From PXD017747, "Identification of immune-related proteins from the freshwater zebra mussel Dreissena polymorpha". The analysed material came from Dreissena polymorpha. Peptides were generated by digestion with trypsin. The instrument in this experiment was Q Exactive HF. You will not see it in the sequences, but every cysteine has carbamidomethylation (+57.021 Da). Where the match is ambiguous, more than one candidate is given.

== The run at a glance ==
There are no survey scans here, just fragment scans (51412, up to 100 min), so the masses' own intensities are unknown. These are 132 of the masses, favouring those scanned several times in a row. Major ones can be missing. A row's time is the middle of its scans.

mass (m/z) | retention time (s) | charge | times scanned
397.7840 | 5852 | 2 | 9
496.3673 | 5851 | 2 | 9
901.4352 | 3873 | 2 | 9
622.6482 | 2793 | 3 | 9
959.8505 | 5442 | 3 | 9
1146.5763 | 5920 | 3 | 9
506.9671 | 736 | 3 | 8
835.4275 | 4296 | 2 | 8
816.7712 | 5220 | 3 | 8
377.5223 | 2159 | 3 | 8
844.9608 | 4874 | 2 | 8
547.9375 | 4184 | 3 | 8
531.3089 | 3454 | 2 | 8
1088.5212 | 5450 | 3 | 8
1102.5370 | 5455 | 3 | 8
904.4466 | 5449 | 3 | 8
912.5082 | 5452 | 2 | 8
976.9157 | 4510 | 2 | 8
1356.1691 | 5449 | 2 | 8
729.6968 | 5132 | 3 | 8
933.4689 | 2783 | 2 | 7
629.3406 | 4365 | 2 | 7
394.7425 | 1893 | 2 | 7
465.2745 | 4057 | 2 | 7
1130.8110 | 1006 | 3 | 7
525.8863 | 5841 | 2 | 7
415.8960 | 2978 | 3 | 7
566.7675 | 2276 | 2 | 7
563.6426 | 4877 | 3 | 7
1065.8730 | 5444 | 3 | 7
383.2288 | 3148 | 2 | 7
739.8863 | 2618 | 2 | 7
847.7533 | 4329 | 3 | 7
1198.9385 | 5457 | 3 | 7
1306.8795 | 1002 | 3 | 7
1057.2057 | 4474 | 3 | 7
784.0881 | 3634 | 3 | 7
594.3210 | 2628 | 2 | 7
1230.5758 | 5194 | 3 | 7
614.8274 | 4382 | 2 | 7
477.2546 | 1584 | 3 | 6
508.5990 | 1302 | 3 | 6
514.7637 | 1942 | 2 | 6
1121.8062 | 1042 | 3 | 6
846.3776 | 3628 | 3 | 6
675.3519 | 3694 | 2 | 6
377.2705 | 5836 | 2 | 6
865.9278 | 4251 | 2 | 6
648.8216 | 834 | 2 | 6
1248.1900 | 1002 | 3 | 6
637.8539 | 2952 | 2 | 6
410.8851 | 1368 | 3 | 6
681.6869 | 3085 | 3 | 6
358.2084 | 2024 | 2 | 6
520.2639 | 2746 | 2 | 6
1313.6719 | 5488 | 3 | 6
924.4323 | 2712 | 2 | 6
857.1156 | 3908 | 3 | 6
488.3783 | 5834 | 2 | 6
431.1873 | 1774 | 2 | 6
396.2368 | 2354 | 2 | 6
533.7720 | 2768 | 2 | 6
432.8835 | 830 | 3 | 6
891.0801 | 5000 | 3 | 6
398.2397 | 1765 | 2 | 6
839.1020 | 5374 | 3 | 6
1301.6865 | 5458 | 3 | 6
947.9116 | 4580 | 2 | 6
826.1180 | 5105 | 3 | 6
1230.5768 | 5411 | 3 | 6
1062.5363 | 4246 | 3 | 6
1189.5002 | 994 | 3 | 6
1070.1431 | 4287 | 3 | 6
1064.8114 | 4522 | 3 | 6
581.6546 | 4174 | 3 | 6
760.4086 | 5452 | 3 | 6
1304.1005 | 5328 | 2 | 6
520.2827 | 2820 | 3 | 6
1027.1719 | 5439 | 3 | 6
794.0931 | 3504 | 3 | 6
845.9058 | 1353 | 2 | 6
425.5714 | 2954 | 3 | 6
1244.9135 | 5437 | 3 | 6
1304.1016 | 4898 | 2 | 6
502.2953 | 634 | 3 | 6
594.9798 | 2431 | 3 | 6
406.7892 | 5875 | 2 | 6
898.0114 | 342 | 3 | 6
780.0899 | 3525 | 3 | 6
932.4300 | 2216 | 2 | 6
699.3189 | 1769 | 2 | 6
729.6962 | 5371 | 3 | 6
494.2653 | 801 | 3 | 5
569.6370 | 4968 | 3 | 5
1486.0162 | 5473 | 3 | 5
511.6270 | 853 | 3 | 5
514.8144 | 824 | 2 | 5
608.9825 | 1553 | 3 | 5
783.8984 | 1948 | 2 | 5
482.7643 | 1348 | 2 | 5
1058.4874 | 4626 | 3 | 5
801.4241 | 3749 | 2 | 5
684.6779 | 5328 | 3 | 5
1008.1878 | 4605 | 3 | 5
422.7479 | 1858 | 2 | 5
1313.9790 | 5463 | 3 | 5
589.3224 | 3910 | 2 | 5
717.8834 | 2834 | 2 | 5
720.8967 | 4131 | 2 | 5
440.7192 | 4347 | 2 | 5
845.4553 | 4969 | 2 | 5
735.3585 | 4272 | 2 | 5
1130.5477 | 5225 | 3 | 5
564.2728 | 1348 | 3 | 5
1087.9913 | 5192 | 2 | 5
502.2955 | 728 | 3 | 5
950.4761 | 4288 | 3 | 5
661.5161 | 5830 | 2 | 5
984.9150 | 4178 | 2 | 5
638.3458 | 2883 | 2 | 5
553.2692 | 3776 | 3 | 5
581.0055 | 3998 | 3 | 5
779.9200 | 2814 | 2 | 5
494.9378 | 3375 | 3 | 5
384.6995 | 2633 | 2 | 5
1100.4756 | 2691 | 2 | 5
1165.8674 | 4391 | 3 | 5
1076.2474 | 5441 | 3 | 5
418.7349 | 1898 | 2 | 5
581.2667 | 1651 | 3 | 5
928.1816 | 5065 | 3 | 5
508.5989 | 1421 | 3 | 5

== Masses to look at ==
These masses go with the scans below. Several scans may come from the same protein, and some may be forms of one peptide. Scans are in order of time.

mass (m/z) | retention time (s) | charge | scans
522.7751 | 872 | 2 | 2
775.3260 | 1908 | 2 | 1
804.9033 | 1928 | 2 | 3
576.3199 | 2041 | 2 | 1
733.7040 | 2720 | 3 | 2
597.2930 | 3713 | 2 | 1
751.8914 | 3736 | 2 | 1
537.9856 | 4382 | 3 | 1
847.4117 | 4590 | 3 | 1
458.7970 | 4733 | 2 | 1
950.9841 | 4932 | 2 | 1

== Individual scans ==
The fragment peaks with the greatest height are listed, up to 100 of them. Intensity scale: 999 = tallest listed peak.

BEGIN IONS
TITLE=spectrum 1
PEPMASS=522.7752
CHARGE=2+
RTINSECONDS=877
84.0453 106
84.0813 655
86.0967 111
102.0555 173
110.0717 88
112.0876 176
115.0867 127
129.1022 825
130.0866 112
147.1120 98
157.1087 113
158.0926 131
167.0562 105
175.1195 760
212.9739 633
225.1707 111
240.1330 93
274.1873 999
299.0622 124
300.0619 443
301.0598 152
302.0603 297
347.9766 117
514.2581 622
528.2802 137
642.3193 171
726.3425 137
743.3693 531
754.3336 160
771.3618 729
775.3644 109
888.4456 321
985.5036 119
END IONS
Ion assignments: 84.0453 = imm(E-H2O); 86.0967 = imm(L/I); 102.0555 = imm(E); 112.0876 = imm(R-NH3); 157.1087 = y1-H2O; 158.0926 = y1-NH3; 175.1195 = y1; 274.1873 = y2; 514.2581 = parent-NH3 2+; 528.2802 = b4; 642.3193 = b5; 743.3693 = a6; 754.3336 = b6-NH3; 771.3618 = b6; 775.3644 = y6; 888.4456 = y7
Sequence: RLEENEVR (99%)
Protein: MSP domain-containing protein (DPMN_178182, A0A9D4IJM6)

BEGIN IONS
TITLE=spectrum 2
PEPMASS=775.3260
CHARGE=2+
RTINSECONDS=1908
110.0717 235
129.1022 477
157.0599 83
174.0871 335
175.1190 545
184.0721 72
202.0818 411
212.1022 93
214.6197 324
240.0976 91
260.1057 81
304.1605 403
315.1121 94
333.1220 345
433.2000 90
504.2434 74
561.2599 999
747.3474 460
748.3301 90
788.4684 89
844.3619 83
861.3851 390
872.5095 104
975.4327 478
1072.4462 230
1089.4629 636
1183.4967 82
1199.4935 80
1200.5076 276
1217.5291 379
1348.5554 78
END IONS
Ion assignments: 174.0871 = a2; 175.1190 = y1; 184.0721 = b2-H2O; 202.0818 = b2; 260.1057 = internal-MQ; 304.1605 = y2; 315.1121 = b3-H2O; 333.1220 = b3; 433.2000 = y3; 504.2434 = y4; 561.2599 = y5; 747.3474 = y6; 844.3619 = y7-NH3; 861.3851 = y7; 975.4327 = y8; 1072.4462 = y9-NH3; 1089.4629 = y9; 1200.5076 = y10-NH3; 1217.5291 = y10; 1348.5554 = y11
Sequence: NSMQNNNWGAEER (99%)
Protein: Galectin (DPMN_130741, A0A9D4H550)

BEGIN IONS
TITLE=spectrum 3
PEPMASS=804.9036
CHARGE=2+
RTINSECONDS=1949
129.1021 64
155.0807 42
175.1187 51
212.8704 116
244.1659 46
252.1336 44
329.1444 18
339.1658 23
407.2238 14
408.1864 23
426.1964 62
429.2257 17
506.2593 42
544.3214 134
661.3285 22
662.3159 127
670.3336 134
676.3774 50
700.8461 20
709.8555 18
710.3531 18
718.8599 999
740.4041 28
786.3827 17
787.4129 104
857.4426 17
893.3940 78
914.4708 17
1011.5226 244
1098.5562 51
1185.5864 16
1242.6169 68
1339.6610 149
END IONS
Ion assignments: 155.0807 = b2-H2O; 252.1336 = b3-H2O; 329.1444 = internal-PGSS; 339.1658 = internal-PPGS; 426.1964 = internal-PPGSS; 544.3214 = y4; 661.3285 = y13-H2O 2+; 670.3336 = y13 2+; 709.8555 = y14-H2O 2+; 710.3531 = y14-NH3 2+; 718.8599 = y14 2+; 857.4426 = y7; 914.4708 = y8; 1011.5226 = y9; 1098.5562 = y10; 1185.5864 = y11; 1242.6169 = y12; 1339.6610 = y13
Sequence: ATPPGSSPGPTDQQRI (99%)
Protein: MARVEL domain-containing protein (DPMN_004830, A0A9D4MP70)

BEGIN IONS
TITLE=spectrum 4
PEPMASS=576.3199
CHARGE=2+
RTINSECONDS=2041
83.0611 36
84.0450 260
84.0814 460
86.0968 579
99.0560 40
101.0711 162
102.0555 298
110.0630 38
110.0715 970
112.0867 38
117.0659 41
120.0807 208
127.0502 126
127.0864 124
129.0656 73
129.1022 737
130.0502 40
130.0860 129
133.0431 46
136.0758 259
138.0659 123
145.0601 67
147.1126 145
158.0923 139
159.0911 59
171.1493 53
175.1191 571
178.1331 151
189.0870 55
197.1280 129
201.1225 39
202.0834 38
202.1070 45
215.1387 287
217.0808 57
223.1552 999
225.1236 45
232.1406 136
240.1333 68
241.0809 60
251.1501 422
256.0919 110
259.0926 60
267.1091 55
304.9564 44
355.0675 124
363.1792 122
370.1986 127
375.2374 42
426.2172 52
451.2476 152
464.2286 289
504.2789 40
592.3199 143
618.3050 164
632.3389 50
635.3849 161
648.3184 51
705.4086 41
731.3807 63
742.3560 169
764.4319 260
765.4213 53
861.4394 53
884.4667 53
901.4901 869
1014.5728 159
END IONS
Ion assignments: 84.0450 = imm(E-H2O); 86.0968 = imm(L/I); 101.0711 = imm(Q); 102.0555 = imm(E); 110.0715 = imm(H); 112.0867 = imm(R-NH3); 129.0656 = internal-AG; 158.0923 = y1-NH3; 175.1191 = y1; 223.1552 = a2; 251.1501 = b2; 451.2476 = y8 2+; 731.3807 = y6; 884.4667 = y8-NH3; 901.4901 = y8; 1014.5728 = y9
Sequence: HLVAGQK(+43.01)EAR (25%); else another sequence or form (75%)
Protein: Nostrin (DPMN_059653, A0A9D4C4D1), if the peptide is right

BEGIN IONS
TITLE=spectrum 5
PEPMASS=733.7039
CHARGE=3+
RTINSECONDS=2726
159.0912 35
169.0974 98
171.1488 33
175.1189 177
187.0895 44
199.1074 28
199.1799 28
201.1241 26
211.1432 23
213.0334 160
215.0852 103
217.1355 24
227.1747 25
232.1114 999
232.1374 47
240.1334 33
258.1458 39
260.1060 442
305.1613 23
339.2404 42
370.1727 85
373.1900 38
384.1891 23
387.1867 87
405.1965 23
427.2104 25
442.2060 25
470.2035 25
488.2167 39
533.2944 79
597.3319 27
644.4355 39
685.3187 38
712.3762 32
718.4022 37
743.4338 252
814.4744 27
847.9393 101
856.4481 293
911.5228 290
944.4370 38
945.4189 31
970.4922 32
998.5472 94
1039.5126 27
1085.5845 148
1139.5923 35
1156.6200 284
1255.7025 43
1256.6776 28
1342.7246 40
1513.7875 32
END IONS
Ion assignments: 169.0974 = internal-PA; 199.1074 = internal-PT; 211.1432 = internal-PI; 232.1114 = a2; 258.1458 = y2-H2O; 260.1060 = b2; 339.2404 = internal-PIK; 370.1727 = internal-PTGN; 373.1900 = b3; 387.1867 = y3-H2O; 405.1965 = y3; 470.2035 = b4-H2O; 488.2167 = b4; 533.2944 = y4; 743.4338 = y6; 814.4744 = y7; 847.9393 = y17-NH3 2+; 856.4481 = y17 2+; 911.5228 = y8; 970.4922 = y19 2+; 998.5472 = y9; 1085.5845 = y10; 1139.5923 = y11-NH3; 1156.6200 = y11; 1255.7025 = y12; 1342.7246 = y13; 1513.7875 = y15
Sequence: CVLDPTGNSVASSPAPIKEEK (99%)
Protein: MSP domain-containing protein (DPMN_178182, A0A9D4IJM6)

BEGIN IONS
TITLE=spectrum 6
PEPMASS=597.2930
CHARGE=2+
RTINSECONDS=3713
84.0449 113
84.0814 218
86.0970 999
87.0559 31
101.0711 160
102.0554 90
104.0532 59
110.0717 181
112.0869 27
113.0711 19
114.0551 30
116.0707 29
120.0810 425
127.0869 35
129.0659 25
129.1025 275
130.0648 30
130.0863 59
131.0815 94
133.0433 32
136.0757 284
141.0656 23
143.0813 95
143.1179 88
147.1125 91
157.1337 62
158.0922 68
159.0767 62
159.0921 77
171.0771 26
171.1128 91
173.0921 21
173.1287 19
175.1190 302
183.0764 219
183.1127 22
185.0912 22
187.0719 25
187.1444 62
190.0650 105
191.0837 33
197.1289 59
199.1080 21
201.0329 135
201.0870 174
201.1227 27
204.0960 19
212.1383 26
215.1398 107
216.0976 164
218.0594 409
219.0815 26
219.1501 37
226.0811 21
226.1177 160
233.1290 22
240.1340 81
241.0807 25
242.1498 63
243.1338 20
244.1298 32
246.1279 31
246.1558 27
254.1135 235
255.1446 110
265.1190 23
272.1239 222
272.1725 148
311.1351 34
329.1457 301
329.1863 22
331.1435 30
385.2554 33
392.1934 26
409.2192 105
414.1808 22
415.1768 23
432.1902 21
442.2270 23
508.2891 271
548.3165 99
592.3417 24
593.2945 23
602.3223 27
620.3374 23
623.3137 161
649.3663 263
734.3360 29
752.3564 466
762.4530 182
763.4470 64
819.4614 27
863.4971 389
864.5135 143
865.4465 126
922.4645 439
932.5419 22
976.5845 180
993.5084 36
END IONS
Ion assignments: 84.0449 = imm(E-H2O); 86.0970 = imm(L/I); 101.0711 = internal-AG-CO; 102.0554 = imm(E); 112.0869 = imm(R-NH3); 114.0551 = b1; 129.0659 = internal-AG; 131.0815 = internal-SA-CO; 136.0757 = imm(Y); 141.0656 = internal-SA-H2O; 143.1179 = internal-GI-CO; 158.0922 = y1-NH3; 159.0767 = internal-SA; 171.1128 = internal-GI; 173.0921 = a2; 175.1190 = y1; 183.0764 = b2-H2O; 201.0870 = b2; 215.1398 = internal-IE-CO; 216.0976 = internal-SAG; 242.1498 = internal-AGI; 243.1338 = internal-IE; 244.1298 = a3; 246.1558 = y2; 254.1135 = b3-H2O; 272.1239 = b3; 311.1351 = b4-H2O; 329.1457 = b4; 392.1934 = y3-NH3; 409.2192 = y3; 442.2270 = b5; 508.2891 = y4; 623.3137 = y5; 752.3564 = y6; 865.4465 = y7; 922.4645 = y8; 993.5084 = y9
Sequence: (+42.01)-ASAGIEDVYAR (99%)
Protein: Uncharacterized protein (DPMN_154559, A0A9D4J5U4)
Looks chimeric with: GCITLTYLPR (2+), giving 218.0594 = b2; 272.1725 = y2; 331.1435 = b3; 385.2554 = y3; 432.1902 = b4; 548.3165 = y4; 649.3663 = y5; 762.4530 = y6; 863.4971 = y7; 976.5845 = y8

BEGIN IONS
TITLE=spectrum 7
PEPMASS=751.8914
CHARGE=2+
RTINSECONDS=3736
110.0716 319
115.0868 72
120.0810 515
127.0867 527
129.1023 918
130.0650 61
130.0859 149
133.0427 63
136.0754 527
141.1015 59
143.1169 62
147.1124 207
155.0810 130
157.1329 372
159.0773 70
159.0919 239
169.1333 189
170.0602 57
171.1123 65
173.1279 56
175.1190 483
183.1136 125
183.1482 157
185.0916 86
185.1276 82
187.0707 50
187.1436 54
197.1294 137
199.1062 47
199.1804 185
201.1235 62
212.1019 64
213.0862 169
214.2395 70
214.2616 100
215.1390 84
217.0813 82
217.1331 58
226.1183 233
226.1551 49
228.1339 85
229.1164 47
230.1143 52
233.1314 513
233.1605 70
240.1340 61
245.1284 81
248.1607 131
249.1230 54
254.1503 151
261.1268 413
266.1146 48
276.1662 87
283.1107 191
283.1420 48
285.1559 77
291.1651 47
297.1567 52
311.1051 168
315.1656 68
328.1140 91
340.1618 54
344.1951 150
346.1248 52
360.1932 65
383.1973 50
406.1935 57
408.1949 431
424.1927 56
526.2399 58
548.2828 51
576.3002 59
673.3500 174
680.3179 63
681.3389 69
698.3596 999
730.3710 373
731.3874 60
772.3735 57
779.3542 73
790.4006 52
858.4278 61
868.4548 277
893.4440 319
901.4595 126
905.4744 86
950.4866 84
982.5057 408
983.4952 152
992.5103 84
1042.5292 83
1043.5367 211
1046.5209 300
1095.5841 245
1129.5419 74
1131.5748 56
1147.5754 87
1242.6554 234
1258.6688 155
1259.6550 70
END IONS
Ion assignments: 120.0810 = imm(F); 175.1190 = y1; 197.1294 = b2-CH4SO; 226.1183 = internal-PGA; 233.1314 = a2; 261.1268 = b2; 283.1420 = internal-ANP; 285.1559 = internal-ING; 340.1618 = internal-PGAN; 344.1951 = b3-CH4SO; 408.1949 = b3; 681.3389 = y7-NH3; 698.3596 = y7; 868.4548 = y9; 982.5057 = y10; 1095.5841 = y11; 1242.6554 = y12
Sequence: M(+15.99)IFINGIPGANPSR (90%)
Protein: Galectin (DPMN_130741, A0A9D4H550)

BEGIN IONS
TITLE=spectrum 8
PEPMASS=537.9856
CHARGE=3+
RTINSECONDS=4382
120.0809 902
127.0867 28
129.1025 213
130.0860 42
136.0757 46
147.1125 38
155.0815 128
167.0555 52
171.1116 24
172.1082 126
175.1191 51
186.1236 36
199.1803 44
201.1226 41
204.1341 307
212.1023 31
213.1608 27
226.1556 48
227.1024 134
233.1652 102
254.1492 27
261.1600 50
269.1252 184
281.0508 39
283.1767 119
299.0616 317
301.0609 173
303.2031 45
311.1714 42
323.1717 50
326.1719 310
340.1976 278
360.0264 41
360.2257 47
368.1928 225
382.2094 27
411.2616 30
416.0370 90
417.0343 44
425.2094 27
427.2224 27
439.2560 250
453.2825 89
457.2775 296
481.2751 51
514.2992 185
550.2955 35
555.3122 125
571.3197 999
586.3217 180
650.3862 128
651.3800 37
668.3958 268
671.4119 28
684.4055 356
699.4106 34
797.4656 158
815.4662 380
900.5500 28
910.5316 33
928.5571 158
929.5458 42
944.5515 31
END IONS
Ion assignments: 120.0809 = imm(F); 127.0867 = internal-GP-CO; 129.1025 = y1-H2O; 130.0860 = y1-NH3; 147.1125 = y1; 155.0815 = internal-GP; 171.1116 = internal-LG; 186.1236 = y2-H2O; 204.1341 = y2; 212.1023 = internal-GGP; 213.1608 = internal-VL; 227.1024 = internal-PE; 233.1652 = internal-LF-CO; 254.1492 = internal-PGV; 261.1600 = internal-LF; 269.1252 = internal-GGPG; 303.2031 = y3; 311.1714 = internal-GPGV; 326.1719 = internal-PEV; 360.2257 = y4; 439.2560 = internal-PEVL; 457.2775 = y5; 514.2992 = y6; 555.3122 = b5; 571.3197 = y7; 586.3217 = internal-PEVLF; 650.3862 = b6-H2O; 651.3800 = b6-NH3; 668.3958 = b6; 684.4055 = y8; 699.4106 = internal-PEVLFL; 797.4656 = b7-H2O; 815.4662 = b7; 900.5500 = a8; 910.5316 = b8-H2O; 928.5571 = b8; 944.5515 = y10
Sequence: KTPEVLFLLGGPGVGK (99%)
Protein: Uncharacterized protein (DPMN_154559, A0A9D4J5U4)

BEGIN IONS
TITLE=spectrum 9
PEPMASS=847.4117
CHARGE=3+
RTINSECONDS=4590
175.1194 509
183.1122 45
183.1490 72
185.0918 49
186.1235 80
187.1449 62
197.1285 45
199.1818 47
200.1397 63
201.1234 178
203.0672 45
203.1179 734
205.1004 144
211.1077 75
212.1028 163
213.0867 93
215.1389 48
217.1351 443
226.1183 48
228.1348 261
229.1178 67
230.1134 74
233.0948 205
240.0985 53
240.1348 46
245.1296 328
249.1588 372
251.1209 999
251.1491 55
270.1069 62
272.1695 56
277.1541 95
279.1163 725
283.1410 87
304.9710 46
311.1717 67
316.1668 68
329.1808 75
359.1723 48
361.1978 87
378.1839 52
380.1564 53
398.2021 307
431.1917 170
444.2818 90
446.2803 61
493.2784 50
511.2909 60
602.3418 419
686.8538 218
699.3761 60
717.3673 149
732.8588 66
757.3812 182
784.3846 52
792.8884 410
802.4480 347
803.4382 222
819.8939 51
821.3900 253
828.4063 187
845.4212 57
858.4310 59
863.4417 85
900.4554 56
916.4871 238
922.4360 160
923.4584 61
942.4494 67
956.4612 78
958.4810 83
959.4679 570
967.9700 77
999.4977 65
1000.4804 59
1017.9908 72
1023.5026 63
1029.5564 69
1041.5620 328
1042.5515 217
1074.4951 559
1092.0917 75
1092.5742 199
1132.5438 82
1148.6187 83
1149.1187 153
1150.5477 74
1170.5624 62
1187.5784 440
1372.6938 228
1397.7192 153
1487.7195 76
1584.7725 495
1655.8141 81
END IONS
Ion assignments: 175.1194 = y1; 185.0918 = internal-PD-CO; 186.1235 = internal-GK; 200.1397 = internal-VQ-CO; 201.1234 = internal-ID-CO; 205.1004 = internal-TM-CO; 212.1028 = internal-QT-H2O; 213.0867 = internal-PD; 228.1348 = internal-VQ; 229.1178 = internal-ID; 230.1134 = internal-QT; 233.0948 = internal-TM; 251.1209 = a2; 270.1069 = internal-PDG; 279.1163 = b2; 311.1717 = internal-VQT-H2O; 316.1668 = internal-FAP; 329.1808 = internal-VQT; 359.1723 = internal-MVQ; 361.1978 = y2; 378.1839 = b3; 398.2021 = internal-PDGK; 431.1917 = internal-FAPD; 602.3418 = y4; 686.8538 = y11 2+; 717.3673 = y5; 784.3846 = y13-NH3 2+; 792.8884 = y13 2+; 819.8939 = y14-NH3 2+; 828.4063 = y14 2+; 845.4212 = y6; 942.4494 = y7-NH3; 959.4679 = y7; 1017.9908 = y17 2+; 1074.4951 = y8; 1170.5624 = y9-NH3; 1187.5784 = y9; 1372.6938 = y11; 1487.7195 = y12; 1584.7725 = y13; 1655.8141 = y14
Sequence: FMVQTMFAPDGKIDNQDQLWR (90%)
Protein: MSP domain-containing protein (DPMN_178182, A0A9D4IJM6)

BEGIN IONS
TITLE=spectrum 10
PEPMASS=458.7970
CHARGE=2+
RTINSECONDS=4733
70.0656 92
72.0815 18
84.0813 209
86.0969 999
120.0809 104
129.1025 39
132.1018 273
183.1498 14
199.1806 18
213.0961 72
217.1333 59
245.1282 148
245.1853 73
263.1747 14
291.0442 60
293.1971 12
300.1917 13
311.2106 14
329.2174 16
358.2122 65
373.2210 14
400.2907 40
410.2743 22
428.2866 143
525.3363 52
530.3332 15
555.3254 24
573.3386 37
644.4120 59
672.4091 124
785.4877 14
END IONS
Ion assignments: 70.0656 = imm(P); 72.0815 = imm(V); 84.0813 = imm(K-NH3); 86.0969 = imm(L/I); 120.0809 = imm(F); 132.1018 = y1; 217.1333 = internal-PF-CO; 245.1282 = internal-PF; 245.1853 = y2; 263.1747 = b5 2+; 300.1917 = internal-SIV; 311.2106 = b3-H2O; 329.2174 = b3; 358.2122 = internal-PFL; 400.2907 = a4; 410.2743 = b4-H2O; 428.2866 = b4; 525.3363 = b5; 644.4120 = a6; 672.4091 = b6; 785.4877 = b7
Sequence: KSIVPFLI (99%)
Protein: very-long-chain enoyl-CoA reductase (DPMN_174952, A0A9D4E6Y3)

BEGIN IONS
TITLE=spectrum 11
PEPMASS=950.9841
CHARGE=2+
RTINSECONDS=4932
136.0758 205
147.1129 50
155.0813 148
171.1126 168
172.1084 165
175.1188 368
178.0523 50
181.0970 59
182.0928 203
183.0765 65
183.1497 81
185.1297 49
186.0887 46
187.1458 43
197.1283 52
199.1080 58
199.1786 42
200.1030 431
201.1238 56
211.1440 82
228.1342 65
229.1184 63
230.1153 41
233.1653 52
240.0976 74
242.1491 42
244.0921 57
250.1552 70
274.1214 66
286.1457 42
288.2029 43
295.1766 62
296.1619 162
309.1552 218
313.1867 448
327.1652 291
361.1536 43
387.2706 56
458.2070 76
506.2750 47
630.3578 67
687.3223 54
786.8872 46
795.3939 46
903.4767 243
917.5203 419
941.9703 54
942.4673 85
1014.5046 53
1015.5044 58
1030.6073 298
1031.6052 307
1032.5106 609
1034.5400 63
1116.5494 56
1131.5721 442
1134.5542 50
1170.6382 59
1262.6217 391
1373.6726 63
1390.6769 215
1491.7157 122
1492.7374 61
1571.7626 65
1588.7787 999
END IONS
Ion assignments: 171.1126 = internal-PT-CO; 172.1084 = a2; 175.1188 = y1; 181.0970 = internal-PT-H2O; 182.0928 = b2-H2O; 183.0765 = b2-NH3; 183.1497 = internal-LP-CO; 185.1297 = internal-AL; 199.1080 = internal-PT; 200.1030 = b2; 201.1238 = internal-VE-CO; 211.1440 = internal-LP; 228.1342 = internal-LN; 229.1184 = internal-VE; 230.1153 = internal-TQ; 244.0921 = internal-NE; 274.1214 = internal-CL; 288.2029 = y2; 295.1766 = b3-H2O; 296.1619 = b3-NH3; 309.1552 = internal-PTQ-H2O; 313.1867 = b3; 327.1652 = internal-PTQ; 361.1536 = internal-TQM; 387.2706 = y3; 458.2070 = internal-PTQM; 630.3578 = y5; 903.4767 = y7; 941.9703 = parent-H2O 2+; 942.4673 = parent-NH3 2+; 1014.5046 = y8-H2O; 1015.5044 = y8-H2O isotope; 1032.5106 = y8; 1131.5721 = y9; 1262.6217 = y10; 1390.6769 = y11; 1491.7157 = y12; 1571.7626 = y13-NH3; 1588.7787 = y13
Sequence: QALPTQMVECLNEVLR (99%)
Protein: Uncharacterized protein (DPMN_154559, A0A9D4J5U4)

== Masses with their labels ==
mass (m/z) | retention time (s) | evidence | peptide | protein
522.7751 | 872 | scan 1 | RLEENEVR | MSP domain-containing protein (A0A9D4IJM6)
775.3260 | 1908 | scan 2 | NSMQNNNWGAEER | Galectin (A0A9D4H550)
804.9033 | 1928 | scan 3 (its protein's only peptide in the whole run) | ATPPGSSPGPTDQQRI | MARVEL domain-containing protein (A0A9D4MP70) (rests on one peptide)
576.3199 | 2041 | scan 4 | HLVAGQK(+43.01)EAR (only a guess) | Nostrin (A0A9D4C4D1), if the peptide is right
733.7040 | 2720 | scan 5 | CVLDPTGNSVASSPAPIKEEK | MSP domain-containing protein (A0A9D4IJM6)
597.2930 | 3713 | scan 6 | (+42.01)-ASAGIEDVYAR | Uncharacterized protein (A0A9D4J5U4)
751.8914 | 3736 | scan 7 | M(+15.99)IFINGIPGANPSR | Galectin (A0A9D4H550)
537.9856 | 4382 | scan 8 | KTPEVLFLLGGPGVGK | Uncharacterized protein (A0A9D4J5U4)
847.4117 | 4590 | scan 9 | FMVQTMFAPDGKIDNQDQLWR | MSP domain-containing protein (A0A9D4IJM6)
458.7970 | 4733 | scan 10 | KSIVPFLI | very-long-chain enoyl-CoA reductase (A0A9D4E6Y3)
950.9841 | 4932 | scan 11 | QALPTQMVECLNEVLR | Uncharacterized protein (A0A9D4J5U4)

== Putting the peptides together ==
- Scans 1, 5 and 9: 3 peptides of MSP domain-containing protein (DPMN_178182, A0A9D4IJM6). These scans cover residues 88-108, 122-142 and 202-209 of its 258 residues.
- Scans 2 and 7: 2 peptides of Galectin (DPMN_130741, A0A9D4H550). These scans cover residues 26-39 and 73-85 of its 148 residues.
- Scans 6, 8 and 11: 3 peptides of Uncharacterized protein (DPMN_154559, A0A9D4J5U4). These scans cover residues 2-12, 42-57 and 192-207 of its 370 residues.